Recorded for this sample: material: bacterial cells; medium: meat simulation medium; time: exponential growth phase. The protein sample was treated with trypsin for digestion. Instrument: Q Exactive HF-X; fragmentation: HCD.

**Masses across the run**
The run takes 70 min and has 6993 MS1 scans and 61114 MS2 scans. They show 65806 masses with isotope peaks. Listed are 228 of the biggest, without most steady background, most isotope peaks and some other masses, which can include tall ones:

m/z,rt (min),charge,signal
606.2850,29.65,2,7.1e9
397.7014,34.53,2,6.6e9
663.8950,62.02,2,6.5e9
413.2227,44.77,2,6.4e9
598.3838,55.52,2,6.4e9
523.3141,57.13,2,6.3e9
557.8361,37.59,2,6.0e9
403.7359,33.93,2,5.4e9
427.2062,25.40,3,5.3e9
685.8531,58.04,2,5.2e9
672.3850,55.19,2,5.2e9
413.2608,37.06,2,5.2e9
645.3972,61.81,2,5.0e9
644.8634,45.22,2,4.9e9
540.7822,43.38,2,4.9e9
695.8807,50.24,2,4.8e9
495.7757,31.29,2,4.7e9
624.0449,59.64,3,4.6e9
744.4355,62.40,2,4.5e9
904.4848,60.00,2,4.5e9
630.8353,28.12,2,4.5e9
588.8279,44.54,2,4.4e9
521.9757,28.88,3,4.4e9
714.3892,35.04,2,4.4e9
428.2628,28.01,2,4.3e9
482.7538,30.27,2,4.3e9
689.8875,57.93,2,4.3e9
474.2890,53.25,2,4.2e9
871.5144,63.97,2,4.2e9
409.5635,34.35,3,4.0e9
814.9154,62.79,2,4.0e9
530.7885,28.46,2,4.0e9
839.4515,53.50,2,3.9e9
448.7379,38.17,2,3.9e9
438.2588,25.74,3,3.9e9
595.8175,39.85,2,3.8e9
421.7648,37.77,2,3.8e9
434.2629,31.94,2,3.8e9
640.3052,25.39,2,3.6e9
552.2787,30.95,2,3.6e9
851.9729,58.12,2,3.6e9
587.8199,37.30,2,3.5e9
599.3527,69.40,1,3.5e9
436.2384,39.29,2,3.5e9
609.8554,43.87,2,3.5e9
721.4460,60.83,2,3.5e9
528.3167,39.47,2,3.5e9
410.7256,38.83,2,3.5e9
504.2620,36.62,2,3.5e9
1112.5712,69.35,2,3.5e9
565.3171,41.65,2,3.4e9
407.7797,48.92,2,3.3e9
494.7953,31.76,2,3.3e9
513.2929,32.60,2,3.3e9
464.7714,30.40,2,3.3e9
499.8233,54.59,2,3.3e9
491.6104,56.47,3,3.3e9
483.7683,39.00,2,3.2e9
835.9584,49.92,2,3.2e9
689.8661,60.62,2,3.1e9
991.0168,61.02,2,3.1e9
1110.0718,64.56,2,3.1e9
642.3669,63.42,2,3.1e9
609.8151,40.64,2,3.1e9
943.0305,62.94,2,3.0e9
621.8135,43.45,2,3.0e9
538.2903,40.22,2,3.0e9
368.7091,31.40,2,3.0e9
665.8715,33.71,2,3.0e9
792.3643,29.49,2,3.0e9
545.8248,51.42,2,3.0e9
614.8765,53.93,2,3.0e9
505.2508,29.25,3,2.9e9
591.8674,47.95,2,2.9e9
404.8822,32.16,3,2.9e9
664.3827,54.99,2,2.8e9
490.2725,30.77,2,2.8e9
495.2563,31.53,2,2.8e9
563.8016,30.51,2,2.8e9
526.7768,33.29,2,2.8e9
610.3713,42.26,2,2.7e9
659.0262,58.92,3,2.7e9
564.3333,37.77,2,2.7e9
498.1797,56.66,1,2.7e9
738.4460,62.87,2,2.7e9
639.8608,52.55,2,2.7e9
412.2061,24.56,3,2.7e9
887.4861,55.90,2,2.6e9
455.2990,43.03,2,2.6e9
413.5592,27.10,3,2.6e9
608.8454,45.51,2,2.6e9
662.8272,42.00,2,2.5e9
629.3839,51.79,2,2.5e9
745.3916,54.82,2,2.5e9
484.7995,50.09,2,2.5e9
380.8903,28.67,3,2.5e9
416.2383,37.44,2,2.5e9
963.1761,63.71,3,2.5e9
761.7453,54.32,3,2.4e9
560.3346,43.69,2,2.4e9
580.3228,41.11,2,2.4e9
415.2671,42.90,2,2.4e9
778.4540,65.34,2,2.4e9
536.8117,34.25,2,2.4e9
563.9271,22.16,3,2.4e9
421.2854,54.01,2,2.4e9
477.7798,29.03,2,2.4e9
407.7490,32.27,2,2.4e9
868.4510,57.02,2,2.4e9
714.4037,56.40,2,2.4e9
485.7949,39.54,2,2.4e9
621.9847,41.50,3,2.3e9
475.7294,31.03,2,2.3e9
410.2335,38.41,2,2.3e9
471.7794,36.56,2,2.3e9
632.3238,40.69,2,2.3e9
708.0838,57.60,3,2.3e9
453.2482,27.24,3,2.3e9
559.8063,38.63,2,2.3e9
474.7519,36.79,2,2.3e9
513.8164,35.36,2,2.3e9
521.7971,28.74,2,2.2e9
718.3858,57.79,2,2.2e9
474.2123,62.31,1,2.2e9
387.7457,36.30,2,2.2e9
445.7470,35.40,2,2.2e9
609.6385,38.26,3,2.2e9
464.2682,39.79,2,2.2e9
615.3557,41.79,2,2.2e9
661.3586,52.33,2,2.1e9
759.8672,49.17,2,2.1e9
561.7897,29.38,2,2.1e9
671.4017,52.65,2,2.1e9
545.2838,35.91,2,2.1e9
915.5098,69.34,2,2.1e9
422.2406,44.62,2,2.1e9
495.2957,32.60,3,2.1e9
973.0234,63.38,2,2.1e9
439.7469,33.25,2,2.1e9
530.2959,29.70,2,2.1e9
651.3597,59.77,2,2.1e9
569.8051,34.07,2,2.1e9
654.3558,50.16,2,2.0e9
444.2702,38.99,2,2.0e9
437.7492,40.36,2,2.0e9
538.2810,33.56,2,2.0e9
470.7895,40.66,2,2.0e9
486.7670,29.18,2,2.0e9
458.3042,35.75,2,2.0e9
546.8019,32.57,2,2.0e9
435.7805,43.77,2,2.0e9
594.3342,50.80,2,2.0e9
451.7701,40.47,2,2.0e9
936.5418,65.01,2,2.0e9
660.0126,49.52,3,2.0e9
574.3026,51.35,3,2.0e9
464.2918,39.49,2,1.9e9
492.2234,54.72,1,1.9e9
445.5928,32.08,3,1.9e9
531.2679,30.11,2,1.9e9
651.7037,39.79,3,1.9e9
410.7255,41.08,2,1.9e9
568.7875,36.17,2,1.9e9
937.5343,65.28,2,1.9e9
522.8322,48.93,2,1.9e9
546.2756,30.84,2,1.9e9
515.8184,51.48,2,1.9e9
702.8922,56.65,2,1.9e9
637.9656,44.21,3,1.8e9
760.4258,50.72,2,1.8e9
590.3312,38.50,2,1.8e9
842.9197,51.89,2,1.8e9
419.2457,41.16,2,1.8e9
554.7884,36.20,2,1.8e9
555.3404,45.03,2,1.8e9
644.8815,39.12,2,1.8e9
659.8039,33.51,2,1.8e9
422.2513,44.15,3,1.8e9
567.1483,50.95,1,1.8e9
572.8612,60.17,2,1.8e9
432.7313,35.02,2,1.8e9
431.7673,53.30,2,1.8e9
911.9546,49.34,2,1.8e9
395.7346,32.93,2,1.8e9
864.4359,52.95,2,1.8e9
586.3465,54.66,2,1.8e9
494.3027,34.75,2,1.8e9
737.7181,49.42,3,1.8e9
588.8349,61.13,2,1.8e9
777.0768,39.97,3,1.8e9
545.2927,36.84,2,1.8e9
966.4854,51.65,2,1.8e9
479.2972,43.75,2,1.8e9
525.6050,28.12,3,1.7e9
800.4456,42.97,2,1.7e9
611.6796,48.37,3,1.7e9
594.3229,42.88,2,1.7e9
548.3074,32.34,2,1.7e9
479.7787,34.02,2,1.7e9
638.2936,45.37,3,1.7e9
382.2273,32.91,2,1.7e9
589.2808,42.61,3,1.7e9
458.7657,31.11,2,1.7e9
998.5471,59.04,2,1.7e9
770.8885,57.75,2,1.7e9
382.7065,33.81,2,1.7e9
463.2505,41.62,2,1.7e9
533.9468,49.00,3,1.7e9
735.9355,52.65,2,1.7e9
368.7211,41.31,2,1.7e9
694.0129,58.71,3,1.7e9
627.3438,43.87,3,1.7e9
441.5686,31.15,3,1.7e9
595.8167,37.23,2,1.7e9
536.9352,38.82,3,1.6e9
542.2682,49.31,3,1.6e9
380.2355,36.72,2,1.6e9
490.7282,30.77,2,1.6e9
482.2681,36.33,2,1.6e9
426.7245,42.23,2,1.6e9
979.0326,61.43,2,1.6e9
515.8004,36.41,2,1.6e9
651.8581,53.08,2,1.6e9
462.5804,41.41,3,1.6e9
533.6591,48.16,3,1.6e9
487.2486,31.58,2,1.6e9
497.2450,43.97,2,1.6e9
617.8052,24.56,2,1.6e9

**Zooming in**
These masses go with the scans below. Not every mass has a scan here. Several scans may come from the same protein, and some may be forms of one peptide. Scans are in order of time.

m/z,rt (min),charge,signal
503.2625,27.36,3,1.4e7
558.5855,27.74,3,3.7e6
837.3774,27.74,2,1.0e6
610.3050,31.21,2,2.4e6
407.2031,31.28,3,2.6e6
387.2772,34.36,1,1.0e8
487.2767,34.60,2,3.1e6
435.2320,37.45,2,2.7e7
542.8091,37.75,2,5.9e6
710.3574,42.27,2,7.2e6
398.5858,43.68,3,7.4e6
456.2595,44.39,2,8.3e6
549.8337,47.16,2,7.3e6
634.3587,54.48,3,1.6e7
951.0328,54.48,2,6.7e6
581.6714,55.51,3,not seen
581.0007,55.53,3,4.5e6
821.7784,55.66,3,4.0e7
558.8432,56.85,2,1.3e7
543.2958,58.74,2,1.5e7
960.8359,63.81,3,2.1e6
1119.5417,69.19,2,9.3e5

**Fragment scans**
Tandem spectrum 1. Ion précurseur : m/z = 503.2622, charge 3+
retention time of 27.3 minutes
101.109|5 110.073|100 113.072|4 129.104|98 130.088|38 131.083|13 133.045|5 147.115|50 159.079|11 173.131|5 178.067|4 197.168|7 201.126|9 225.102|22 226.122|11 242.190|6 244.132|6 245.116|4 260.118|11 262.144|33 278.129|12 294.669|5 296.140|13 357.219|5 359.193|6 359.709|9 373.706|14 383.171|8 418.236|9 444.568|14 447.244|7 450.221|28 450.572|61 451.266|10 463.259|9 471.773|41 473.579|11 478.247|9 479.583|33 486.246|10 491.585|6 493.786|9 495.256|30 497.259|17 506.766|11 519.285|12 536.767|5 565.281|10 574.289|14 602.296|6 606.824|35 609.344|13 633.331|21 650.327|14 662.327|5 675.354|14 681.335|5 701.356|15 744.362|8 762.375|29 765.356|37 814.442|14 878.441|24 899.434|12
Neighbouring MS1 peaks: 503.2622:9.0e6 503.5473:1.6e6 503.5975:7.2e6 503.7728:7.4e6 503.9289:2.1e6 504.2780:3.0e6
ID: ASHSLLHENTGVDK 0.99
Source protein: Alpha/beta hydrolase (CKN69_03500, A0A7Z8G4Y5)
Assignments:
101.109|5[Imm-K] 110.073|100[Imm-H] 113.072|4[unknown] 129.104|98[y1-H2O] 130.088|38[y1-NH3] 131.083|13[a2] 133.045|5[unknown] 147.115|50[y1] 159.079|11[b2] 173.131|5[int(SL-CO)] 178.067|4[unknown] 197.168|7[unknown] 201.126|9[int(SL)] 225.102|22[int(SH)] 226.122|11[unknown] 242.190|6[unknown] 244.132|6[y2-H2O] 245.116|4[y2-NH3] 260.118|11[unknown] 262.144|33[y2] 278.129|12[b3-H2O] 294.669|5[unknown] 296.140|13[b3] 357.219|5[unknown] 359.193|6[unknown] 359.709|9[unknown] 373.706|14[b7 2+] 383.171|8[b4] 418.236|9[y4] 444.568|14[unknown] 447.244|7[unknown] 450.221|28[y8 2+] 450.572|61[y12 3+] 451.266|10[unknown] 463.259|9[unknown] 471.773|41[unknown] 473.579|11[unknown] 478.247|9[b5-H2O] 479.583|33[y13 3+] 486.246|10[b9-H2O 2+] 491.585|6[unknown] 493.786|9[unknown] 495.256|30[b9 2+] 497.259|17[parent-H2O 3+] 506.766|11[y9 2+] 519.285|12[y5] 536.767|5[b10-H2O 2+] 565.281|10[b11-H2O 2+] 574.289|14[b11 2+] 602.296|6[unknown] 606.824|35[y11 2+] 609.344|13[b6] 633.331|21[y6] 650.327|14[unknown] 662.327|5[unknown] 675.354|14[y12 2+] 681.335|5[b13 2+] 701.356|15[unknown] 744.362|8[y7-H2O] 762.375|29[y7] 765.356|37[unknown] 814.442|14[unknown] 878.441|24[unknown] 899.434|12[y8]
Further peaks fit a co-eluting peptide: KLDAEGM(ox)VK (2+, m/z 503.77): b2 242.190, b3 357.219, y6 650.327, y7 765.356, y8 878.441

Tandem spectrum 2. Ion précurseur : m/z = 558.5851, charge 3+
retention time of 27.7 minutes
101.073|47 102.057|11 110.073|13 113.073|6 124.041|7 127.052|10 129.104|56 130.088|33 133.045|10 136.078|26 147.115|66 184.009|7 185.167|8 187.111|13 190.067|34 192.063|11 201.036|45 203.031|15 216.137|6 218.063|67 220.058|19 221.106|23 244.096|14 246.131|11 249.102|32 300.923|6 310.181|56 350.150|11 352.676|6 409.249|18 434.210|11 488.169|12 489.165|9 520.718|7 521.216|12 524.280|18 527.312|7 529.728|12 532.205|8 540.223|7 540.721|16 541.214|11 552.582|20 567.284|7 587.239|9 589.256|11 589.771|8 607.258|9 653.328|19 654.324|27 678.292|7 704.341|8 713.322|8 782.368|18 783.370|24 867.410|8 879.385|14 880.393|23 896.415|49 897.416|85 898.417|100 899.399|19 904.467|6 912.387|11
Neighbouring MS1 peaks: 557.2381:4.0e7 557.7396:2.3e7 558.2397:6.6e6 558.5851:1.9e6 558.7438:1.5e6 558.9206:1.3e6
ID: (pyro)-QHTEQAEYHQYEK 0.98
Source protein: ATP-binding cassette domain-containing protein (MX635_09630, A0AAW8RCN9)
Assignments:
101.073|47[Imm-Q] 102.057|11[Imm-E] 110.073|13[Imm-H] 113.073|6[unknown] 124.041|7[unknown] 127.052|10[unknown] 129.104|56[y1-H2O] 130.088|33[y1-NH3] 133.045|10[unknown] 136.078|26[Imm-Y] 147.115|66[y1] 184.009|7[unknown] 185.167|8[unknown] 187.111|13[unknown] 190.067|34[unknown] 192.063|11[unknown] 201.036|45[unknown] 203.031|15[unknown] 216.137|6[unknown] 218.063|67[unknown] 220.058|19[unknown] 221.106|23[a2] 244.096|14[unknown] 246.131|11[unknown] 249.102|32[b2] 300.923|6[unknown] 310.181|56[unknown] 350.150|11[b3] 352.676|6[y5 2+] 409.249|18[unknown] 434.210|11[y6 2+] 488.169|12[unknown] 489.165|9[unknown] 520.718|7[unknown] 521.216|12[unknown] 524.280|18[unknown] 527.312|7[unknown] 529.728|12[unknown] 532.205|8[unknown] 540.223|7[unknown] 540.721|16[unknown] 541.214|11[unknown] 552.582|20[parent-H2O 3+] 567.284|7[y4] 587.239|9[unknown] 589.256|11[unknown] 589.771|8[y9-NH3 2+] 607.258|9[b5] 653.328|19[unknown] 654.324|27[unknown] 678.292|7[b6] 704.341|8[y5] 713.322|8[y11 2+] 782.368|18[unknown] 783.370|24[unknown] 867.410|8[y6] 879.385|14[unknown] 880.393|23[unknown] 896.415|49[unknown] 897.416|85[unknown] 898.417|100[unknown] 899.399|19[unknown] 904.467|6[unknown] 912.387|11[unknown]
Further peaks fit a co-eluting peptide: GC(cam)NEEDVYK (2+, m/z 557.24): b2 218.063, y2 310.181, y3 409.249, y4 524.280, y6 782.368, y7 896.415

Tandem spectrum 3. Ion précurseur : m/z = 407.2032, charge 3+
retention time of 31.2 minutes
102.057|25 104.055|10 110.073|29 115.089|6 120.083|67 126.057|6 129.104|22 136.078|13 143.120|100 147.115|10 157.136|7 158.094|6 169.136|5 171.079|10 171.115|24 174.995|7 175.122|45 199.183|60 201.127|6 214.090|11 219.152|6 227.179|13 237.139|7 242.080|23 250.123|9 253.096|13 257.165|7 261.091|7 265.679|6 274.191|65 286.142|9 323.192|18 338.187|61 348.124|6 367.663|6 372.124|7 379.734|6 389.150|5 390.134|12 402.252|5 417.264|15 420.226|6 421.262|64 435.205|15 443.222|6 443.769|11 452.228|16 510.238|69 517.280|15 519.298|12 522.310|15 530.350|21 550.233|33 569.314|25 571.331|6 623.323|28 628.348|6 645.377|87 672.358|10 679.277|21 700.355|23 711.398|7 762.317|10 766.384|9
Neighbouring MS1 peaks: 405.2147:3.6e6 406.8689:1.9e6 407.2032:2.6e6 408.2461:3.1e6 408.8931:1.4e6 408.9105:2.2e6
ID: ESVHDETFVR with an M+1 precursor 0.99
Source protein: ATP-binding cassette domain-containing protein (MX635_09630, A0AAW8RCN9)
Assignments:
102.057|25[a1] 104.055|10[unknown] 110.073|29[Imm-H] 115.089|6[unknown] 120.083|67[Imm-F] 126.057|6[unknown] 129.104|22[unknown] 136.078|13[unknown] 143.120|100[unknown] 147.115|10[unknown] 157.136|7[unknown] 158.094|6[y1-NH3] 169.136|5[unknown] 171.079|10[unknown] 171.115|24[unknown] 174.995|7[unknown] 175.122|45[y1] 199.183|60[unknown] 201.127|6[unknown] 214.090|11[unknown] 219.152|6[unknown] 227.179|13[unknown] 237.139|7[unknown] 242.080|23[unknown] 250.123|9[unknown] 253.096|13[unknown] 257.165|7[y2-NH3] 261.091|7[unknown] 265.679|6[unknown] 274.191|65[y2] 286.142|9[unknown] 323.192|18[unknown] 338.187|61[unknown] 348.124|6[unknown] 367.663|6[unknown] 372.124|7[unknown] 379.734|6[unknown] 389.150|5[unknown] 390.134|12[unknown] 402.252|5[unknown] 417.264|15[unknown] 420.226|6[unknown] 421.262|64[y3] 435.205|15[b4-H2O] 443.222|6[y7-H2O 2+] 443.769|11[unknown] 452.228|16[y7 2+] 510.238|69[unknown] 517.280|15[unknown] 519.298|12[unknown] 522.310|15[y4] 530.350|21[unknown] 550.233|33[b5-H2O] 569.314|25[unknown] 571.331|6[unknown] 623.323|28[unknown] 628.348|6[unknown] 645.377|87[unknown] 672.358|10[unknown] 679.277|21[b6-H2O] 700.355|23[unknown] 711.398|7[unknown] 762.317|10[unknown] 766.384|9[y6]

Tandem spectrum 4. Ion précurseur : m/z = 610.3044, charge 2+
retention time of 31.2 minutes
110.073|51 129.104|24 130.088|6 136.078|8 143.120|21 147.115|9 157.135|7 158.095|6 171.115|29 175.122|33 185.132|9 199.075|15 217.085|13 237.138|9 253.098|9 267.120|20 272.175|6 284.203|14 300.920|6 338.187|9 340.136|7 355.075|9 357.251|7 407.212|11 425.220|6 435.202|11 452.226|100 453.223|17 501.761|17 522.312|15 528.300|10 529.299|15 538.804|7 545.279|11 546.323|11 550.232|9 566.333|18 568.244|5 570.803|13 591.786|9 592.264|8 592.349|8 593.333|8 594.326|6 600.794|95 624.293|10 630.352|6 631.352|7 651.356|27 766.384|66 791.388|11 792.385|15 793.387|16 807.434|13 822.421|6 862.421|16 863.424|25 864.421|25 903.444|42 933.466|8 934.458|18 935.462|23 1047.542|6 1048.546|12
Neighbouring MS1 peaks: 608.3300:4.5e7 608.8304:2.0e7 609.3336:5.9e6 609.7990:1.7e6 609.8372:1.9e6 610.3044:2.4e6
ID: ESVHDETFVR with an M+1 precursor 0.99
Source protein: ATP-binding cassette domain-containing protein (MX635_09630, A0AAW8RCN9)
Assignments:
110.073|51[Imm-H] 129.104|24[unknown] 130.088|6[unknown] 136.078|8[unknown] 143.120|21[unknown] 147.115|9[unknown] 157.135|7[unknown] 158.095|6[y1-NH3] 171.115|29[unknown] 175.122|33[y1] 185.132|9[unknown] 199.075|15[b2-H2O] 217.085|13[b2] 237.138|9[int(VH)] 253.098|9[int(HD)] 267.120|20[unknown] 272.175|6[unknown] 284.203|14[unknown] 300.920|6[unknown] 338.187|9[unknown] 340.136|7[unknown] 355.075|9[unknown] 357.251|7[unknown] 407.212|11[unknown] 425.220|6[unknown] 435.202|11[b4-H2O] 452.226|100[y7 2+] 453.223|17[unknown] 501.761|17[y8 2+] 522.312|15[y4] 528.300|10[unknown] 529.299|15[unknown] 538.804|7[unknown] 545.279|11[y9 2+] 546.323|11[unknown] 550.232|9[b5-H2O] 566.333|18[unknown] 568.244|5[b5] 570.803|13[unknown] 591.786|9[unknown] 592.264|8[unknown] 592.349|8[unknown] 593.333|8[unknown] 594.326|6[unknown] 600.794|95[parent-H2O 2+] 624.293|10[unknown] 630.352|6[unknown] 631.352|7[unknown] 651.356|27[y5] 766.384|66[y6] 791.388|11[unknown] 792.385|15[unknown] 793.387|16[unknown] 807.434|13[unknown] 822.421|6[unknown] 862.421|16[unknown] 863.424|25[unknown] 864.421|25[unknown] 903.444|42[y7] 933.466|8[unknown] 934.458|18[unknown] 935.462|23[unknown] 1047.542|6[unknown] 1048.546|12[unknown]

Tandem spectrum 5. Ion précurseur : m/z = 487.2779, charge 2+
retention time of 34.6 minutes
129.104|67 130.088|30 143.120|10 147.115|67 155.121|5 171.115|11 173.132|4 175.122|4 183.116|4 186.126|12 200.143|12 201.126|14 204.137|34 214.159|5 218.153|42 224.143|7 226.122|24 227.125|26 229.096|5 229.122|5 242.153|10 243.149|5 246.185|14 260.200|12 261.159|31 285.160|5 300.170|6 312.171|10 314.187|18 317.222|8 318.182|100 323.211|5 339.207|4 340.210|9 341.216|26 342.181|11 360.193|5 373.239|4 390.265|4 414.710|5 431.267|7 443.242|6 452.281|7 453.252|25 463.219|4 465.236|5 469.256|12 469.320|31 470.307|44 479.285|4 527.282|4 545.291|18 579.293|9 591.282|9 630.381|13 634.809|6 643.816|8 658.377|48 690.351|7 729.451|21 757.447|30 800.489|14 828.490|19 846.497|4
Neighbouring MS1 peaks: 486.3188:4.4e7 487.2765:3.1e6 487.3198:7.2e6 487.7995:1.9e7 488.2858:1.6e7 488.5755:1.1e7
ID: IGIVGAN(deam)GSGK 0.90
Source protein: ATP-binding cassette domain-containing protein (MX635_09630, A0AAW8RCN9)
Assignments:
129.104|67[y1-H2O] 130.088|30[y1-NH3] 143.120|10[a2] 147.115|67[y1] 155.121|5[unknown] 171.115|11[b2] 173.132|4[unknown] 175.122|4[unknown] 183.116|4[unknown] 186.126|12[y2-H2O] 200.143|12[unknown] 201.126|14[unknown] 204.137|34[y2] 214.159|5[unknown] 218.153|42[unknown] 224.143|7[unknown] 226.122|24[unknown] 227.125|26[unknown] 229.096|5[unknown] 229.122|5[unknown] 242.153|10[unknown] 243.149|5[unknown] 246.185|14[unknown] 260.200|12[unknown] 261.159|31[unknown] 285.160|5[unknown] 300.170|6[unknown] 312.171|10[unknown] 314.187|18[unknown] 317.222|8[unknown] 318.182|100[unknown] 323.211|5[unknown] 339.207|4[unknown] 340.210|9[unknown] 341.216|26[unknown] 342.181|11[unknown] 360.193|5[unknown] 373.239|4[unknown] 390.265|4[unknown] 414.710|5[unknown] 431.267|7[unknown] 443.242|6[unknown] 452.281|7[unknown] 453.252|25[unknown] 463.219|4[y5] 465.236|5[unknown] 469.256|12[unknown] 469.320|31[unknown] 470.307|44[unknown] 479.285|4[unknown] 527.282|4[unknown] 545.291|18[unknown] 579.293|9[unknown] 591.282|9[y7] 630.381|13[unknown] 634.809|6[unknown] 643.816|8[unknown] 658.377|48[unknown] 690.351|7[y8] 729.451|21[unknown] 757.447|30[unknown] 800.489|14[unknown] 828.490|19[unknown] 846.497|4[unknown]

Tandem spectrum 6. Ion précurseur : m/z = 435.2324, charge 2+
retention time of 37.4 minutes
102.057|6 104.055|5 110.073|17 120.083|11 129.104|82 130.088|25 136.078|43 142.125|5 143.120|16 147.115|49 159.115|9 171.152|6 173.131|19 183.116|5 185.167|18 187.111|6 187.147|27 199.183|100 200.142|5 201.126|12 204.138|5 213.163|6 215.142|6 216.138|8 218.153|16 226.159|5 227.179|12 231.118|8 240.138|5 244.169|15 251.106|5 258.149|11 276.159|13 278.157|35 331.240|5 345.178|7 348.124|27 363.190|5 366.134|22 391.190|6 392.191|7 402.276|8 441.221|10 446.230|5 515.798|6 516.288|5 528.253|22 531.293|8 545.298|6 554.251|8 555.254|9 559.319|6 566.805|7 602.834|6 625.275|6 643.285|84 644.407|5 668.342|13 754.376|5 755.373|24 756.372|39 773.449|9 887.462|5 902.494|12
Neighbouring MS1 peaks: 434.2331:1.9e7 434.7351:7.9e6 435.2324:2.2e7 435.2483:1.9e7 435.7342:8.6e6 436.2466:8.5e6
ID: LIDSYMK 0.98
Source protein: Recombination protein RecR (recR, A0A4R9CJ58)
Assignments:
102.057|6[unknown] 104.055|5[Imm-M] 110.073|17[unknown] 120.083|11[unknown] 129.104|82[y1-H2O] 130.088|25[y1-NH3] 136.078|43[Imm-Y] 142.125|5[unknown] 143.120|16[unknown] 147.115|49[y1] 159.115|9[unknown] 171.152|6[unknown] 173.131|19[unknown] 183.116|5[unknown] 185.167|18[unknown] 187.111|6[unknown] 187.147|27[unknown] 199.183|100[a2] 200.142|5[unknown] 201.126|12[unknown] 204.138|5[unknown] 213.163|6[unknown] 215.142|6[unknown] 216.138|8[unknown] 218.153|16[unknown] 226.159|5[unknown] 227.179|12[b2] 231.118|8[unknown] 240.138|5[unknown] 244.169|15[unknown] 251.106|5[int(SY)] 258.149|11[unknown] 276.159|13[unknown] 278.157|35[y2] 331.240|5[unknown] 345.178|7[unknown] 348.124|27[int(DSY-H2O)] 363.190|5[unknown] 366.134|22[int(DSY)] 391.190|6[unknown] 392.191|7[unknown] 402.276|8[unknown] 441.221|10[y3] 446.230|5[unknown] 515.798|6[unknown] 516.288|5[unknown] 528.253|22[y4] 531.293|8[unknown] 545.298|6[unknown] 554.251|8[unknown] 555.254|9[unknown] 559.319|6[unknown] 566.805|7[unknown] 602.834|6[unknown] 625.275|6[y5-H2O] 643.285|84[y5] 644.407|5[unknown] 668.342|13[unknown] 754.376|5[unknown] 755.373|24[unknown] 756.372|39[y6] 773.449|9[unknown] 887.462|5[unknown] 902.494|12[unknown]
Further peaks fit a co-eluting peptide: VSSKEEIEALAK (3+, m/z 435.25): b2 187.111, y2 218.153, y3 331.240, y4 402.276, y6 644.407, y7 773.449, y8 902.494

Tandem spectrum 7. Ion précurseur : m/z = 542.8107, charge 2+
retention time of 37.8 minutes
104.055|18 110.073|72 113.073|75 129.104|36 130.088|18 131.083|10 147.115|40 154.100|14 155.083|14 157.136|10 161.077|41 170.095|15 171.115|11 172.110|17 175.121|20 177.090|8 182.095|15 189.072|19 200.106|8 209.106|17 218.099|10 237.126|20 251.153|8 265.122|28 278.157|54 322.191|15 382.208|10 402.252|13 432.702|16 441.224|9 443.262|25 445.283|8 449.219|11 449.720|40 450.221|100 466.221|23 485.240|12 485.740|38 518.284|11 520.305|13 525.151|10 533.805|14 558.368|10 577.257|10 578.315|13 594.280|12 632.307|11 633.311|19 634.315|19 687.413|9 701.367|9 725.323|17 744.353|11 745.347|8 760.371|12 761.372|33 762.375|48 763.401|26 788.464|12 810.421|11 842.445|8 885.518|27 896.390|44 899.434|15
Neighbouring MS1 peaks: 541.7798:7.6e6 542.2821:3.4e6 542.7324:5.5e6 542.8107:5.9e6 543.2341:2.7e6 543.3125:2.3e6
ID: QAPTELANIK 0.90
Source protein: ATP-binding cassette domain-containing protein (MX635_09630, A0AAW8RCN9)
Assignments:
104.055|18[unknown] 110.073|72[unknown] 113.073|75[unknown] 129.104|36[y1-H2O] 130.088|18[y1-NH3] 131.083|10[unknown] 147.115|40[y1] 154.100|14[unknown] 155.083|14[unknown] 157.136|10[unknown] 161.077|41[unknown] 170.095|15[unknown] 171.115|11[unknown] 172.110|17[a2] 175.121|20[unknown] 177.090|8[unknown] 182.095|15[b2-H2O] 189.072|19[unknown] 200.106|8[b2] 209.106|17[unknown] 218.099|10[unknown] 237.126|20[unknown] 251.153|8[unknown] 265.122|28[unknown] 278.157|54[unknown] 322.191|15[unknown] 382.208|10[unknown] 402.252|13[unknown] 432.702|16[unknown] 441.224|9[unknown] 443.262|25[y8 2+] 445.283|8[y4] 449.219|11[unknown] 449.720|40[unknown] 450.221|100[unknown] 466.221|23[unknown] 485.240|12[unknown] 485.740|38[unknown] 518.284|11[unknown] 520.305|13[unknown] 525.151|10[unknown] 533.805|14[parent-H2O 2+] 558.368|10[y5] 577.257|10[unknown] 578.315|13[unknown] 594.280|12[unknown] 632.307|11[unknown] 633.311|19[unknown] 634.315|19[unknown] 687.413|9[y6] 701.367|9[unknown] 725.323|17[unknown] 744.353|11[unknown] 745.347|8[unknown] 760.371|12[unknown] 761.372|33[unknown] 762.375|48[unknown] 763.401|26[unknown] 788.464|12[y7] 810.421|11[unknown] 842.445|8[unknown] 885.518|27[y8] 896.390|44[unknown] 899.434|15[unknown]
Further peaks fit a co-eluting peptide: GMGNMQGMMK (2+, m/z 542.73): b2 189.072, y2 278.157, y4 466.221, y5 594.280, y6 725.323, y8 896.390

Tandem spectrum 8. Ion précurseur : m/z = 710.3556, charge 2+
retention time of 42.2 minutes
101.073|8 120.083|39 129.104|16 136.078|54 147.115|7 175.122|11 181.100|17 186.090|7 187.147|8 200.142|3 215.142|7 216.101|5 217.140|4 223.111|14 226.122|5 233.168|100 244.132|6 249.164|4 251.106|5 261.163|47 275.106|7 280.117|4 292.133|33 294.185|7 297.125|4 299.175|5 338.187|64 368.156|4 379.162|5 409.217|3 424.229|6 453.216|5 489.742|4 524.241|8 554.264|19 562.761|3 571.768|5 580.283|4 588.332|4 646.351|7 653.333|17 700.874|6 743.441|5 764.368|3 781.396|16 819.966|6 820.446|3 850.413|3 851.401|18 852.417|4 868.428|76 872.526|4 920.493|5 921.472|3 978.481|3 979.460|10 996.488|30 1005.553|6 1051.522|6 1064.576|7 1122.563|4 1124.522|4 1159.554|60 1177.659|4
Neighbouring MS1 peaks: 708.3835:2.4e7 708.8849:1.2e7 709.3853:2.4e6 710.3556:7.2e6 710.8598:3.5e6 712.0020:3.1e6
ID: FIYQSQVTDYR 0.90
Source protein: Alpha/beta hydrolase (CKN69_03500, A0A7Z8G4Y5)
Assignments:
101.073|8[Imm-Q] 120.083|39[Imm-F] 129.104|16[unknown] 136.078|54[Imm-Y] 147.115|7[unknown] 175.122|11[y1] 181.100|17[unknown] 186.090|7[unknown] 187.147|8[unknown] 200.142|3[unknown] 215.142|7[unknown] 216.101|5[int(QS)] 217.140|4[unknown] 223.111|14[unknown] 226.122|5[unknown] 233.168|100[a2] 244.132|6[unknown] 249.164|4[unknown] 251.106|5[unknown] 261.163|47[b2] 275.106|7[unknown] 280.117|4[unknown] 292.133|33[int(YQ)] 294.185|7[unknown] 297.125|4[unknown] 299.175|5[unknown] 338.187|64[y2] 368.156|4[unknown] 379.162|5[unknown] 409.217|3[unknown] 424.229|6[b3] 453.216|5[y3] 489.742|4[y8-H2O 2+] 524.241|8[unknown] 554.264|19[y4] 562.761|3[unknown] 571.768|5[y9-NH3 2+] 580.283|4[y9 2+] 588.332|4[unknown] 646.351|7[unknown] 653.333|17[y5] 700.874|6[unknown] 743.441|5[unknown] 764.368|3[y6-NH3] 781.396|16[y6] 819.966|6[unknown] 820.446|3[unknown] 850.413|3[y7-H2O] 851.401|18[y7-NH3] 852.417|4[unknown] 868.428|76[y7] 872.526|4[unknown] 920.493|5[unknown] 921.472|3[unknown] 978.481|3[y8-H2O] 979.460|10[y8-NH3] 996.488|30[y8] 1005.553|6[unknown] 1051.522|6[unknown] 1064.576|7[unknown] 1122.563|4[unknown] 1124.522|4[unknown] 1159.554|60[y9] 1177.659|4[unknown]

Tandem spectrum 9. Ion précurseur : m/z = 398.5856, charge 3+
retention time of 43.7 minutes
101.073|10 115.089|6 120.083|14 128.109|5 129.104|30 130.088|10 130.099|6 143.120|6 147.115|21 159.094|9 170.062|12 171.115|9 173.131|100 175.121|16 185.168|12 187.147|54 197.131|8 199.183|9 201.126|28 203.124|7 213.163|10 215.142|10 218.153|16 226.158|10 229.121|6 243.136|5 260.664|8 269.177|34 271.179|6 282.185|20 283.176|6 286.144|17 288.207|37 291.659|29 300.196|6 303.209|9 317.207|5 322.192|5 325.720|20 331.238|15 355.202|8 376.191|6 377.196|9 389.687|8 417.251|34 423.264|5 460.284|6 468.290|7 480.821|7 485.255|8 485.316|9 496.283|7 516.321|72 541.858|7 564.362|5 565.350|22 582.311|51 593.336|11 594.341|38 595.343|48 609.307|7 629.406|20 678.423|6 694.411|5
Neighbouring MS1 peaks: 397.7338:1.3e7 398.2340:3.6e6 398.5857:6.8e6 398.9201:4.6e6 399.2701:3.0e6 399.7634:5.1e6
ID: KEHILLLEAK 0.25
Source protein: histidine kinase (MX635_02020, A0AAW8RA58), if the peptide is right
Assignments:
101.073|10[unknown] 115.089|6[unknown] 120.083|14[unknown] 128.109|5[unknown] 129.104|30[unknown] 130.088|10[y1-NH3] 130.099|6[unknown] 143.120|6[unknown] 147.115|21[y1] 159.094|9[unknown] 170.062|12[unknown] 171.115|9[unknown] 173.131|100[unknown] 175.121|16[unknown] 185.168|12[unknown] 187.147|54[unknown] 197.131|8[unknown] 199.183|9[unknown] 201.126|28[y2-NH3] 203.124|7[unknown] 213.163|10[unknown] 215.142|10[unknown] 218.153|16[y2] 226.158|10[unknown] 229.121|6[unknown] 243.136|5[unknown] 260.664|8[unknown] 269.177|34[unknown] 271.179|6[unknown] 282.185|20[unknown] 283.176|6[unknown] 286.144|17[unknown] 288.207|37[unknown] 291.659|29[unknown] 300.196|6[unknown] 303.209|9[unknown] 317.207|5[unknown] 322.192|5[unknown] 325.720|20[unknown] 331.238|15[unknown] 355.202|8[unknown] 376.191|6[unknown] 377.196|9[b3-H2O] 389.687|8[unknown] 417.251|34[unknown] 423.264|5[unknown] 460.284|6[y4] 468.290|7[unknown] 480.821|7[unknown] 485.255|8[unknown] 485.316|9[unknown] 496.283|7[unknown] 516.321|72[unknown] 541.858|7[unknown] 564.362|5[unknown] 565.350|22[unknown] 582.311|51[unknown] 593.336|11[unknown] 594.341|38[unknown] 595.343|48[unknown] 609.307|7[unknown] 629.406|20[unknown] 678.423|6[unknown] 694.411|5[unknown]

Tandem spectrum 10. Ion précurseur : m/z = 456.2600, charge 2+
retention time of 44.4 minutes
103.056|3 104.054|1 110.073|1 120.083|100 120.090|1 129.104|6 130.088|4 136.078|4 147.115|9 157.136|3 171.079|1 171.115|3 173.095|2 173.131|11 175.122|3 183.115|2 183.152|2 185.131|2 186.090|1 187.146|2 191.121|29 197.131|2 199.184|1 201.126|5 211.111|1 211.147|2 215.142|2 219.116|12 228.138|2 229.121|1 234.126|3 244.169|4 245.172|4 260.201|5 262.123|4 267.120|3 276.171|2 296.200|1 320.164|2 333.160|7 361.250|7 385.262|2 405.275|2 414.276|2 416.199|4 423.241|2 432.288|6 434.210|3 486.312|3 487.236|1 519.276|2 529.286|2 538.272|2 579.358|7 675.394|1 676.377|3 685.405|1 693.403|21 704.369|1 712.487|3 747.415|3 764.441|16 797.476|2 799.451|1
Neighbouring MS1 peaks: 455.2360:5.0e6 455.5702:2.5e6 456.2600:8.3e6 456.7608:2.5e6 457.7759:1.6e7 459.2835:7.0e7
ID: FANFATLK 0.99
Source protein: Alpha/beta hydrolase (CKN69_03500, A0A7Z8G4Y5)
Assignments:
103.056|3[unknown] 104.054|1[unknown] 110.073|1[unknown] 120.083|100[Imm-F] 120.090|1[unknown] 129.104|6[y1-H2O] 130.088|4[y1-NH3] 136.078|4[unknown] 147.115|9[y1] 157.136|3[unknown] 171.079|1[unknown] 171.115|3[unknown] 173.095|2[int(AT)] 173.131|11[unknown] 175.122|3[unknown] 183.115|2[unknown] 183.152|2[unknown] 185.131|2[unknown] 186.090|1[int(AN)] 187.146|2[int(TL-CO)] 191.121|29[a2] 197.131|2[int(TL-H2O)] 199.184|1[unknown] 201.126|5[unknown] 211.111|1[unknown] 211.147|2[unknown] 215.142|2[int(TL)] 219.116|12[b2] 228.138|2[unknown] 229.121|1[unknown] 234.126|3[int(NF-CO)] 244.169|4[unknown] 245.172|4[unknown] 260.201|5[y2] 262.123|4[int(NF)] 267.120|3[unknown] 276.171|2[unknown] 296.200|1[unknown] 320.164|2[int(FAT)] 333.160|7[b3] 361.250|7[y3] 385.262|2[unknown] 405.275|2[unknown] 414.276|2[y4-H2O] 416.199|4[unknown] 423.241|2[unknown] 432.288|6[y4] 434.210|3[int(NFAT)] 486.312|3[unknown] 487.236|1[unknown] 519.276|2[unknown] 529.286|2[unknown] 538.272|2[unknown] 579.358|7[y5] 675.394|1[y6-H2O] 676.377|3[y6-NH3] 685.405|1[unknown] 693.403|21[y6] 704.369|1[unknown] 712.487|3[unknown] 747.415|3[y7-NH3] 764.441|16[y7] 797.476|2[unknown] 799.451|1[unknown]

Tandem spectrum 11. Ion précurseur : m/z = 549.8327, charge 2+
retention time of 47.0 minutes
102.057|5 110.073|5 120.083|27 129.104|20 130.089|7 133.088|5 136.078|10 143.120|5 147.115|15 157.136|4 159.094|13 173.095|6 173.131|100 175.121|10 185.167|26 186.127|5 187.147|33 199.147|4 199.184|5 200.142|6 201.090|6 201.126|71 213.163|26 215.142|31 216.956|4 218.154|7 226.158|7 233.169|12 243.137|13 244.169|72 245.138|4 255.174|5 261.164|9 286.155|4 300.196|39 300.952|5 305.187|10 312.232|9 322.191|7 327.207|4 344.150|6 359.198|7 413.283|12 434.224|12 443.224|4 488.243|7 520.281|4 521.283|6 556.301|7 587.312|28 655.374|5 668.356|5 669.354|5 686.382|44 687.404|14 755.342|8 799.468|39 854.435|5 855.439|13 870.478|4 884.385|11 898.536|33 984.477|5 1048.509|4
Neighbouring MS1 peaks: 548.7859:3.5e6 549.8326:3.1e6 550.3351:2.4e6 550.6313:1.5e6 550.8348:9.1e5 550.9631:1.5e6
ID: SIVLVVEDPK 0.99
Source protein: Recombination protein RecR (recR, A0A4R9CJ58)
Assignments:
102.057|5[Imm-E] 110.073|5[unknown] 120.083|27[unknown] 129.104|20[y1-H2O] 130.089|7[y1-NH3] 133.088|5[unknown] 136.078|10[unknown] 143.120|5[unknown] 147.115|15[y1] 157.136|4[unknown] 159.094|13[unknown] 173.095|6[unknown] 173.131|100[a2] 175.121|10[unknown] 185.167|26[int(IV-CO)] 186.127|5[unknown] 187.147|33[unknown] 199.147|4[int(VV)] 199.184|5[unknown] 200.142|6[unknown] 201.090|6[unknown] 201.126|71[b2] 213.163|26[int(IV)] 215.142|31[unknown] 216.956|4[unknown] 218.154|7[unknown] 226.158|7[y2-H2O] 233.169|12[unknown] 243.137|13[unknown] 244.169|72[y2] 245.138|4[unknown] 255.174|5[unknown] 261.164|9[unknown] 286.155|4[unknown] 300.196|39[b3] 300.952|5[unknown] 305.187|10[unknown] 312.232|9[int(VLV)] 322.191|7[unknown] 327.207|4[unknown] 344.150|6[int(VED)] 359.198|7[y3] 413.283|12[b4] 434.224|12[unknown] 443.224|4[unknown] 488.243|7[y4] 520.281|4[unknown] 521.283|6[unknown] 556.301|7[unknown] 587.312|28[y5] 655.374|5[unknown] 668.356|5[unknown] 669.354|5[y6-NH3] 686.382|44[y6] 687.404|14[unknown] 755.342|8[unknown] 799.468|39[y7] 854.435|5[unknown] 855.439|13[unknown] 870.478|4[unknown] 884.385|11[unknown] 898.536|33[y8] 984.477|5[unknown] 1048.509|4[unknown]

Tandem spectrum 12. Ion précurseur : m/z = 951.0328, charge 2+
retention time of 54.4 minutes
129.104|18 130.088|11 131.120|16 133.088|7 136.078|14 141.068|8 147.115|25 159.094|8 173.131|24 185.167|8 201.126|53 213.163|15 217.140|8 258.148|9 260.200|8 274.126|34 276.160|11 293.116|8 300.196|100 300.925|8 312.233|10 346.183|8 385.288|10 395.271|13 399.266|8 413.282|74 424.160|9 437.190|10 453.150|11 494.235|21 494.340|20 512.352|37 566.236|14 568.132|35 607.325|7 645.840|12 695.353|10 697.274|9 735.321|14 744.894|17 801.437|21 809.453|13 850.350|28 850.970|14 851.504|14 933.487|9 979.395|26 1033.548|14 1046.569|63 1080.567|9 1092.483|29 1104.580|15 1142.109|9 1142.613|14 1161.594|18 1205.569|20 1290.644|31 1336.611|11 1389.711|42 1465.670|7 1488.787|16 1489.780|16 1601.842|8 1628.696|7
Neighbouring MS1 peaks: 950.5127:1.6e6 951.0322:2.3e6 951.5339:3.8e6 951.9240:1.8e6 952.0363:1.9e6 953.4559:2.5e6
Compared with scan 11, this peptide measures about 802.40 Da heavier. The peaks in common include scan 11's b2, b3, b4 and y1. Shifted by that mass: that scan's y2 to 1046.569 (y9 here), y3 to 1161.594 (y10 here), y4 to 1290.644 (y11 here), y5 to 1389.711 (y12 here), y6 to 1488.787 (y13 here).
ID: SIVLVVEDPKDVISMEK 0.99
Source protein: Recombination protein RecR (recR, A0A4R9CJ58)
Assignments:
129.104|18[y1-H2O] 130.088|11[y1-NH3] 131.120|16[unknown] 133.088|7[unknown] 136.078|14[unknown] 141.068|8[unknown] 147.115|25[y1] 159.094|8[unknown] 173.131|24[a2] 185.167|8[int(IV-CO)] 201.126|53[b2] 213.163|15[int(IV)] 217.140|8[unknown] 258.148|9[y2-H2O] 260.200|8[unknown] 274.126|34[unknown] 276.160|11[y2] 293.116|8[unknown] 300.196|100[b3] 300.925|8[unknown] 312.233|10[int(VLV)] 346.183|8[unknown] 385.288|10[a4] 395.271|13[b4-H2O] 399.266|8[unknown] 413.282|74[b4] 424.160|9[unknown] 437.190|10[unknown] 453.150|11[unknown] 494.235|21[y4] 494.340|20[b5-H2O] 512.352|37[b5] 566.236|14[unknown] 568.132|35[unknown] 607.325|7[y5] 645.840|12[unknown] 695.353|10[y12 2+] 697.274|9[unknown] 735.321|14[unknown] 744.894|17[y13 2+] 801.437|21[y14 2+] 809.453|13[unknown] 850.350|28[unknown] 850.970|14[y15 2+] 851.504|14[unknown] 933.487|9[unknown] 979.395|26[unknown] 1033.548|14[unknown] 1046.569|63[y9] 1080.567|9[unknown] 1092.483|29[unknown] 1104.580|15[unknown] 1142.109|9[unknown] 1142.613|14[unknown] 1161.594|18[y10] 1205.569|20[unknown] 1290.644|31[y11] 1336.611|11[unknown] 1389.711|42[y12] 1465.670|7[unknown] 1488.787|16[y13] 1489.780|16[y13 13C] 1601.842|8[unknown] 1628.696|7[unknown]

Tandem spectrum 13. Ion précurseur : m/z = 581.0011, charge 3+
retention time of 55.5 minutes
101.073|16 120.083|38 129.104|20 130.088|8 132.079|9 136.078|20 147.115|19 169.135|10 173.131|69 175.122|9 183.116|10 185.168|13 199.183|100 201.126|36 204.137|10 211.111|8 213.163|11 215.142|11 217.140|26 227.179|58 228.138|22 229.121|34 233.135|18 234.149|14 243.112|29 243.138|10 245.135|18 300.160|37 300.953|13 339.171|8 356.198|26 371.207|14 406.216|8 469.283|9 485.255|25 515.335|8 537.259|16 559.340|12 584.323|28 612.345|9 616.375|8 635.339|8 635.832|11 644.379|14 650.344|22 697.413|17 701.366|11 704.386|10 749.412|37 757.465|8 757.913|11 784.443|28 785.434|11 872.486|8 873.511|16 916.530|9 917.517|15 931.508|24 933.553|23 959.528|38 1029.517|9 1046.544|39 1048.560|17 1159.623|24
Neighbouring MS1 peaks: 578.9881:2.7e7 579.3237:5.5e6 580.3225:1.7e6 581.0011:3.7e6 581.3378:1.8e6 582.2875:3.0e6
ID: ILLNQIDFSLVNHSK 0.50; else ILLNQLDFSLVNHSK 0.50
I/L variants: identical fragment masses.
Source protein: ATP-binding cassette domain-containing protein (MX635_09630, A0AAW8RCN9)
Assignments for the leading candidate:
101.073|16[Imm-Q] 120.083|38[Imm-F] 129.104|20[y1-H2O] 130.088|8[y1-NH3] 132.079|9[unknown] 136.078|20[unknown] 147.115|19[y1] 169.135|10[unknown] 173.131|69[unknown] 175.122|9[unknown] 183.116|10[unknown] 185.168|13[unknown] 199.183|100[a2] 201.126|36[unknown] 204.137|10[unknown] 211.111|8[unknown] 213.163|11[unknown] 215.142|11[unknown] 217.140|26[unknown] 227.179|58[b2] 228.138|22[unknown] 229.121|34[unknown] 233.135|18[unknown] 234.149|14[y2] 243.112|29[unknown] 243.138|10[unknown] 245.135|18[unknown] 300.160|37[unknown] 300.953|13[unknown] 339.171|8[unknown] 356.198|26[int(LNQ)] 371.207|14[y3] 406.216|8[unknown] 469.283|9[int(LLNQ)] 485.255|25[y4] 515.335|8[unknown] 537.259|16[unknown] 559.340|12[unknown] 584.323|28[y5] 612.345|9[unknown] 616.375|8[unknown] 635.339|8[y11-H2O 2+] 635.832|11[y11-NH3 2+] 644.379|14[unknown] 650.344|22[unknown] 697.413|17[y6] 701.366|11[y12 2+] 704.386|10[unknown] 749.412|37[unknown] 757.465|8[unknown] 757.913|11[y13 2+] 784.443|28[y7] 785.434|11[unknown] 872.486|8[unknown] 873.511|16[unknown] 916.530|9[unknown] 917.517|15[unknown] 931.508|24[y8] 933.553|23[unknown] 959.528|38[unknown] 1029.517|9[y9-NH3] 1046.544|39[y9] 1048.560|17[unknown] 1159.623|24[y10]
Further peaks fit a co-eluting peptide: SLSDLENIIR (2+, m/z 580.33): y1 175.122, b2 201.126, y4 515.335, y5 644.379, y6 757.465, y8 959.528

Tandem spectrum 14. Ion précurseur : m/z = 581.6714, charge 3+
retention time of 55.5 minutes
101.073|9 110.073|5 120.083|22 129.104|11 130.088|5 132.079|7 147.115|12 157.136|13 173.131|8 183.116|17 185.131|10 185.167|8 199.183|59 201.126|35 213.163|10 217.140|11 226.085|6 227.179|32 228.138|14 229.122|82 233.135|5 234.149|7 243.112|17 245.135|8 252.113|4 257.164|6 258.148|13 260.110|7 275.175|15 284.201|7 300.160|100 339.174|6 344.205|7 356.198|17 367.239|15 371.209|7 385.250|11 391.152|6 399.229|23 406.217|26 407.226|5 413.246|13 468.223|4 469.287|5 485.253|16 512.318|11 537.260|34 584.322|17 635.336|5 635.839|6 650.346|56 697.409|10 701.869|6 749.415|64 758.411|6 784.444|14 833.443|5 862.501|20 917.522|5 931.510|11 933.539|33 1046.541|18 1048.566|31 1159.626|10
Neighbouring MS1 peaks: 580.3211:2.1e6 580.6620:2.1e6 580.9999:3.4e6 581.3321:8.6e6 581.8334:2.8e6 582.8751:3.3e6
ID: ILLNQIDFSLVNHSK with an M+2 precursor 0.45; else ILLNQLDFSLVNHSK with an M+2 precursor 0.45; else ILLN(deam)QIDFSLVNHSK with an M+1 precursor 0.05
Source protein: ATP-binding cassette domain-containing protein (MX635_09630, A0AAW8RCN9)
Assignments for the leading candidate:
101.073|9[Imm-Q] 110.073|5[Imm-H] 120.083|22[Imm-F] 129.104|11[y1-H2O] 130.088|5[y1-NH3] 132.079|7[unknown] 147.115|12[y1] 157.136|13[unknown] 173.131|8[unknown] 183.116|17[unknown] 185.131|10[unknown] 185.167|8[unknown] 199.183|59[a2] 201.126|35[unknown] 213.163|10[unknown] 217.140|11[unknown] 226.085|6[unknown] 227.179|32[b2] 228.138|14[unknown] 229.122|82[unknown] 233.135|5[unknown] 234.149|7[y2] 243.112|17[unknown] 245.135|8[unknown] 252.113|4[unknown] 257.164|6[unknown] 258.148|13[unknown] 260.110|7[unknown] 275.175|15[unknown] 284.201|7[unknown] 300.160|100[unknown] 339.174|6[unknown] 344.205|7[unknown] 356.198|17[int(LNQ)] 367.239|15[unknown] 371.209|7[y3] 385.250|11[unknown] 391.152|6[unknown] 399.229|23[unknown] 406.217|26[unknown] 407.226|5[unknown] 413.246|13[unknown] 468.223|4[y4-NH3] 469.287|5[unknown] 485.253|16[y4] 512.318|11[unknown] 537.260|34[unknown] 584.322|17[y5] 635.336|5[y11-H2O 2+] 635.839|6[y11-NH3 2+] 650.346|56[unknown] 697.409|10[y6] 701.869|6[unknown] 749.415|64[unknown] 758.411|6[unknown] 784.444|14[y7] 833.443|5[unknown] 862.501|20[unknown] 917.522|5[unknown] 931.510|11[y8] 933.539|33[unknown] 1046.541|18[y9] 1048.566|31[unknown] 1159.626|10[y10]

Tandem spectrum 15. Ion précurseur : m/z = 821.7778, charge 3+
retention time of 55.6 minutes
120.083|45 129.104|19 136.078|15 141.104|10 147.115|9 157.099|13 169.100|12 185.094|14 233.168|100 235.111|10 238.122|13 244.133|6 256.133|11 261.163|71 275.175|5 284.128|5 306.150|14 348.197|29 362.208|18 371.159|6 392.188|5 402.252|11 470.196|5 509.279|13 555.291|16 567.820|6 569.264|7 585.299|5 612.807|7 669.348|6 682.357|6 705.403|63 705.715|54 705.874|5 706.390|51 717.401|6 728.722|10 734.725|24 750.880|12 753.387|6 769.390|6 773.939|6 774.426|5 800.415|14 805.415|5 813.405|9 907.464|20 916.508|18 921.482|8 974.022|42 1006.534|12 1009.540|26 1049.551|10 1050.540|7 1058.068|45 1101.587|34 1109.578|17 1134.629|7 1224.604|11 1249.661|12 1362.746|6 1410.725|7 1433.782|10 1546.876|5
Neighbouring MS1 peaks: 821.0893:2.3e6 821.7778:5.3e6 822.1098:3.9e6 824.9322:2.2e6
ID: no reliable match

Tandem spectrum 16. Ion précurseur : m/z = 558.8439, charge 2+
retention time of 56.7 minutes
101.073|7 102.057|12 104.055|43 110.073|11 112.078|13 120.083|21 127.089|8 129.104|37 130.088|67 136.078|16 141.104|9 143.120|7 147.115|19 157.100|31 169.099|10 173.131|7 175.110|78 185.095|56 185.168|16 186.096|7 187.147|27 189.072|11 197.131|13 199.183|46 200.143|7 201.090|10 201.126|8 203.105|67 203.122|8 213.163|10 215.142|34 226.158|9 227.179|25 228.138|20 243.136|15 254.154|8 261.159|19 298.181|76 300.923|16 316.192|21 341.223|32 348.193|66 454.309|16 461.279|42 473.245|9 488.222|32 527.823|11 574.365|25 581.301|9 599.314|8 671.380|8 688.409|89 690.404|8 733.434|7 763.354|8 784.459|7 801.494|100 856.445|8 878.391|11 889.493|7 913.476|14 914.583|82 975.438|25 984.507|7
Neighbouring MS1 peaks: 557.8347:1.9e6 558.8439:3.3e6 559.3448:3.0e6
ID: TTLLNLLSNK 0.99
Source protein: ATP-binding cassette domain-containing protein (MX635_09630, A0AAW8RCN9)
Assignments:
101.073|7[unknown] 102.057|12[unknown] 104.055|43[unknown] 110.073|11[unknown] 112.078|13[unknown] 120.083|21[unknown] 127.089|8[unknown] 129.104|37[y1-H2O] 130.088|67[y1-NH3] 136.078|16[unknown] 141.104|9[unknown] 143.120|7[unknown] 147.115|19[y1] 157.100|31[unknown] 169.099|10[unknown] 173.131|7[int(LS-CO)] 175.110|78[a2] 185.095|56[b2-H2O] 185.168|16[unknown] 186.096|7[b2-H2O 13C] 187.147|27[int(TL-CO)] 189.072|11[unknown] 197.131|13[int(TL-H2O)] 199.183|46[int(LL-CO)] 200.143|7[int(LN-CO)] 201.090|10[unknown] 201.126|8[int(LS)] 203.105|67[b2] 203.122|8[unknown] 213.163|10[unknown] 215.142|34[int(TL)] 226.158|9[unknown] 227.179|25[int(LL)] 228.138|20[int(LN)] 243.136|15[unknown] 254.154|8[unknown] 261.159|19[y2] 298.181|76[b3-H2O] 300.923|16[unknown] 316.192|21[b3] 341.223|32[int(LLN)] 348.193|66[y3] 454.309|16[int(LLNL)] 461.279|42[y4] 473.245|9[unknown] 488.222|32[unknown] 527.823|11[unknown] 574.365|25[y5] 581.301|9[unknown] 599.314|8[unknown] 671.380|8[y6-NH3] 688.409|89[y6] 690.404|8[unknown] 733.434|7[unknown] 763.354|8[unknown] 784.459|7[unknown] 801.494|100[y7] 856.445|8[unknown] 878.391|11[unknown] 889.493|7[unknown] 913.476|14[unknown] 914.583|82[y8] 975.438|25[unknown] 984.507|7[unknown]

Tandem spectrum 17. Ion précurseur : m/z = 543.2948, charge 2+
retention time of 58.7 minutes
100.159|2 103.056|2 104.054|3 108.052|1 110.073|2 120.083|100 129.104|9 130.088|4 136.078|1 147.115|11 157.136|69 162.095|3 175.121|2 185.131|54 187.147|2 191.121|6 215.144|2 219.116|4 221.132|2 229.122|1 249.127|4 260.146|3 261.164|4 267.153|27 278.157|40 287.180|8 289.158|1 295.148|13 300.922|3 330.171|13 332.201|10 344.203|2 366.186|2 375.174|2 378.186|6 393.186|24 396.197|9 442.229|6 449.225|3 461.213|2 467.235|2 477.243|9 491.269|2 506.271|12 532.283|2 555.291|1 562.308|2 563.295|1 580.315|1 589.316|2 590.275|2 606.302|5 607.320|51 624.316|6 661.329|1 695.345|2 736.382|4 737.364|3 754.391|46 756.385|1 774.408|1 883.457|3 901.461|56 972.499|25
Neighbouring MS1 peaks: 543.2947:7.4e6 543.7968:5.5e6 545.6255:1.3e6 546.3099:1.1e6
ID: LAFFTIDMK 0.99
Source protein: Recombination protein RecR (recR, A0A4R9CJ58)
Assignments:
100.159|2[unknown] 103.056|2[unknown] 104.054|3[Imm-M] 108.052|1[unknown] 110.073|2[unknown] 120.083|100[Imm-F] 129.104|9[y1-H2O] 130.088|4[y1-NH3] 136.078|1[unknown] 147.115|11[y1] 157.136|69[a2] 162.095|3[unknown] 175.121|2[unknown] 185.131|54[b2] 187.147|2[int(TI-CO)] 191.121|6[int(AF-CO)] 215.144|2[int(TI)] 219.116|4[int(AF)] 221.132|2[int(FT-CO)] 229.122|1[int(ID)] 249.127|4[int(FT)] 260.146|3[y2-H2O] 261.164|4[unknown] 267.153|27[int(FF-CO)] 278.157|40[y2] 287.180|8[unknown] 289.158|1[unknown] 295.148|13[int(FF)] 300.922|3[unknown] 330.171|13[int(TID)] 332.201|10[b3] 344.203|2[unknown] 366.186|2[int(AFF)] 375.174|2[y3-H2O] 378.186|6[int(FFT-H2O)] 393.186|24[y3] 396.197|9[int(FFT)] 442.229|6[y7-H2O 2+] 449.225|3[unknown] 461.213|2[int(TIDM)] 467.235|2[int(AFFT)] 477.243|9[int(FTID)] 491.269|2[unknown] 506.271|12[y4] 532.283|2[unknown] 555.291|1[unknown] 562.308|2[b5-H2O] 563.295|1[unknown] 580.315|1[b5] 589.316|2[unknown] 590.275|2[unknown] 606.302|5[unknown] 607.320|51[y5] 624.316|6[unknown] 661.329|1[unknown] 695.345|2[unknown] 736.382|4[y6-H2O] 737.364|3[y6-NH3] 754.391|46[y6] 756.385|1[unknown] 774.408|1[unknown] 883.457|3[y7-H2O] 901.461|56[y7] 972.499|25[y8]

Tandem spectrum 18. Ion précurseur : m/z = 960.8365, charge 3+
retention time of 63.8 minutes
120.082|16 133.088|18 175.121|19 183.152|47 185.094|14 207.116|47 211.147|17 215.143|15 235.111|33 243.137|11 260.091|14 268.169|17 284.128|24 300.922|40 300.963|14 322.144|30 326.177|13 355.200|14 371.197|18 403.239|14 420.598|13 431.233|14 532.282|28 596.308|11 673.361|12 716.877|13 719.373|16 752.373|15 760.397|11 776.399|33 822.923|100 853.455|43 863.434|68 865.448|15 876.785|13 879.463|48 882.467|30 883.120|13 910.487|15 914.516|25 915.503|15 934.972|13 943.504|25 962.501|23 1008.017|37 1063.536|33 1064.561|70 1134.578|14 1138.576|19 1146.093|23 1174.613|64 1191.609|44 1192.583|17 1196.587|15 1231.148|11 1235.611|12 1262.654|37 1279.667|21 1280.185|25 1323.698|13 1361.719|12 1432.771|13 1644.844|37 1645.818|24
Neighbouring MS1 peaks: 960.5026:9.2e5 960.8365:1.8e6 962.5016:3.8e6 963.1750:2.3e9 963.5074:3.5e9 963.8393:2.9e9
ID: SFSPIGYLEQLPDAVAGATVSGGEETKR with an M+1 precursor 0.99
Source protein: ATP-binding cassette domain-containing protein (MX635_09630, A0AAW8RCN9)
Assignments:
120.082|16[Imm-F] 133.088|18[unknown] 175.121|19[y1] 183.152|47[int(PI-CO)] 185.094|14[int(SP)] 207.116|47[a2] 211.147|17[int(PI)] 215.143|15[int(LE-CO)] 235.111|33[b2] 243.137|11[int(LE)] 260.091|14[unknown] 268.169|17[int(PIG)] 284.128|24[int(PDA)] 300.922|40[unknown] 300.963|14[unknown] 322.144|30[b3] 326.177|13[int(LPD)] 355.200|14[int(SPIG)] 371.197|18[int(LEQ)] 403.239|14[unknown] 420.598|13[unknown] 431.233|14[int(PIGY)] 532.282|28[b5] 596.308|11[y12 2+] 673.361|12[int(PIGYLE)] 716.877|13[y15 2+] 719.373|16[y6] 752.373|15[b7] 760.397|11[unknown] 776.399|33[y7] 822.923|100[y17 2+] 853.455|43[y25 3+] 863.434|68[y8] 865.448|15[b8] 876.785|13[unknown] 879.463|48[y18 2+] 882.467|30[y26 3+] 883.120|13[unknown] 910.487|15[unknown] 914.516|25[unknown] 915.503|15[unknown] 934.972|13[y19-NH3 2+] 943.504|25[y19 2+] 962.501|23[y9] 1008.017|37[y20 2+] 1063.536|33[y10] 1064.561|70[y21 2+] 1134.578|14[y11] 1138.576|19[unknown] 1146.093|23[y22 2+] 1174.613|64[y23 2+] 1191.609|44[y12] 1192.583|17[unknown] 1196.587|15[unknown] 1231.148|11[y24 2+] 1235.611|12[unknown] 1262.654|37[y13] 1279.667|21[y25 2+] 1280.185|25[unknown] 1323.698|13[unknown] 1361.719|12[y14] 1432.771|13[y15] 1644.844|37[y17] 1645.818|24[unknown]

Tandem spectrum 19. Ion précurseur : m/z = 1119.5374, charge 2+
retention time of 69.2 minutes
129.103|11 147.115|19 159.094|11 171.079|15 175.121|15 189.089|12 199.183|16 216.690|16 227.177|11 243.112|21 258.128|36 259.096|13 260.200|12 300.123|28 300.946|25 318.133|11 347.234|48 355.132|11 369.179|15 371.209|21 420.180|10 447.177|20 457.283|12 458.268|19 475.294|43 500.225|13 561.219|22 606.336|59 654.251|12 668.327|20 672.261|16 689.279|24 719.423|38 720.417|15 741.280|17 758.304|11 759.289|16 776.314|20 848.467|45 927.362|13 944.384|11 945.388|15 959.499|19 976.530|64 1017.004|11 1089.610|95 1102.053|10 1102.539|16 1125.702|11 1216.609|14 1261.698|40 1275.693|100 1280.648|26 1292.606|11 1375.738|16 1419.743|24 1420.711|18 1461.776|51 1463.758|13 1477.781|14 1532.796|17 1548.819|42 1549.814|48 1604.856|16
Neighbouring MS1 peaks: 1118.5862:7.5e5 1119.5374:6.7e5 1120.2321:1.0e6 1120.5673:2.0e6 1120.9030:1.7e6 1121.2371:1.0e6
ID: STEENQSWWLQELMQSLK with an M+1 precursor 0.90
Source protein: Alpha/beta hydrolase (CKN69_03500, A0A7Z8G4Y5)
Assignments:
129.103|11[y1-H2O] 147.115|19[y1] 159.094|11[Imm-W] 171.079|15[b2-H2O] 175.121|15[unknown] 189.089|12[b2] 199.183|16[unknown] 216.690|16[unknown] 227.177|11[unknown] 243.112|21[int(NQ)] 258.128|36[unknown] 259.096|13[int(EE)] 260.200|12[y2] 300.123|28[b3-H2O] 300.946|25[unknown] 318.133|11[b3] 347.234|48[y3] 355.132|11[unknown] 369.179|15[unknown] 371.209|21[unknown] 420.180|10[unknown] 447.177|20[b4] 457.283|12[y4-H2O] 458.268|19[y4-NH3] 475.294|43[y4] 500.225|13[unknown] 561.219|22[b5] 606.336|59[y5] 654.251|12[unknown] 668.327|20[unknown] 672.261|16[b6-NH3] 689.279|24[b6] 719.423|38[y6] 720.417|15[unknown] 741.280|17[unknown] 758.304|11[b7-H2O] 759.289|16[b7-NH3] 776.314|20[b7] 848.467|45[y7] 927.362|13[unknown] 944.384|11[b8-H2O] 945.388|15[b8-H2O 13C] 959.499|19[y8-NH3] 976.530|64[y8] 1017.004|11[unknown] 1089.610|95[y9] 1102.053|10[unknown] 1102.539|16[unknown] 1125.702|11[unknown] 1216.609|14[unknown] 1261.698|40[unknown] 1275.693|100[y10] 1280.648|26[unknown] 1292.606|11[unknown] 1375.738|16[unknown] 1419.743|24[unknown] 1420.711|18[unknown] 1461.776|51[y11] 1463.758|13[unknown] 1477.781|14[unknown] 1532.796|17[unknown] 1548.819|42[y12] 1549.814|48[y12 13C] 1604.856|16[unknown]

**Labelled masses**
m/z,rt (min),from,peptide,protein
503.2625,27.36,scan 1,ASHSLLHENTGVDK,Alpha/beta hydrolase (A0A7Z8G4Y5)
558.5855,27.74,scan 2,(pyro)-QHTEQAEYHQYEK,ATP-binding cassette domain-containing protein (A0AAW8RCN9)
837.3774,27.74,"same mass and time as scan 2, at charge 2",(pyro)-QHTEQAEYHQYEK,ATP-binding cassette domain-containing protein (A0AAW8RCN9)
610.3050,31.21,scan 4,ESVHDETFVR with an M+1 precursor,ATP-binding cassette domain-containing protein (A0AAW8RCN9)
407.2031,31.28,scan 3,ESVHDETFVR with an M+1 precursor,ATP-binding cassette domain-containing protein (A0AAW8RCN9)
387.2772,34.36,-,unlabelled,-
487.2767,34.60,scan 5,IGIVGAN(deam)GSGK,ATP-binding cassette domain-containing protein (A0AAW8RCN9)
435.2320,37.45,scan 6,LIDSYMK,recR
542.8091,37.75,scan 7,QAPTELANIK,ATP-binding cassette domain-containing protein (A0AAW8RCN9)
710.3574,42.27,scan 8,FIYQSQVTDYR,Alpha/beta hydrolase (A0A7Z8G4Y5)
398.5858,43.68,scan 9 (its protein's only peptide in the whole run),KEHILLLEAK (only a guess),"histidine kinase (A0AAW8RA58), if the peptide is right (rests on one peptide)"
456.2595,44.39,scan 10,FANFATLK,Alpha/beta hydrolase (A0A7Z8G4Y5)
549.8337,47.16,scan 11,SIVLVVEDPK,recR
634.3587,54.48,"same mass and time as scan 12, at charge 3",SIVLVVEDPKDVISMEK,recR
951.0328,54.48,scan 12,SIVLVVEDPKDVISMEK,recR
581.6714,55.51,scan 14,ILLNQIDFSLVNHSK with an M+2 precursor (I or L uncertain),ATP-binding cassette domain-containing protein (A0AAW8RCN9)
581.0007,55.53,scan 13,ILLNQIDFSLVNHSK (I or L uncertain),ATP-binding cassette domain-containing protein (A0AAW8RCN9)
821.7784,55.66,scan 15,unlabelled,-
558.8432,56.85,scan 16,TTLLNLLSNK,ATP-binding cassette domain-containing protein (A0AAW8RCN9)
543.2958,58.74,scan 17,LAFFTIDMK,recR
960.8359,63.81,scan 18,SFSPIGYLEQLPDAVAGATVSGGEETKR with an M+1 precursor,ATP-binding cassette domain-containing protein (A0AAW8RCN9)
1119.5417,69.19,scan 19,STEENQSWWLQELMQSLK with an M+1 precursor,Alpha/beta hydrolase (A0A7Z8G4Y5)

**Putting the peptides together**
- Scans 1, 8, 10 and 19: 4 peptides of Alpha/beta hydrolase (CKN69_03500, A0A7Z8G4Y5). These scans cover residues 118-135, 208-215, 251-261 and 270-283 of its 292 residues.
- Scans 2, 3, 4, 5, 7, 13, 14, 16 and 18: 7 peptides of ATP-binding cassette domain-containing protein (MX635_09630, A0AAW8RCN9). These scans cover residues 31-51, 61-88, 172-184, 247-256, 284-298 and 354-363 of its 521 residues.
- Scans 6, 11, 12 and 17: 4 peptides of Recombination protein RecR (recR, A0A4R9CJ58). These scans cover residues 10-16, 28-36 and 80-96 of its 198 residues.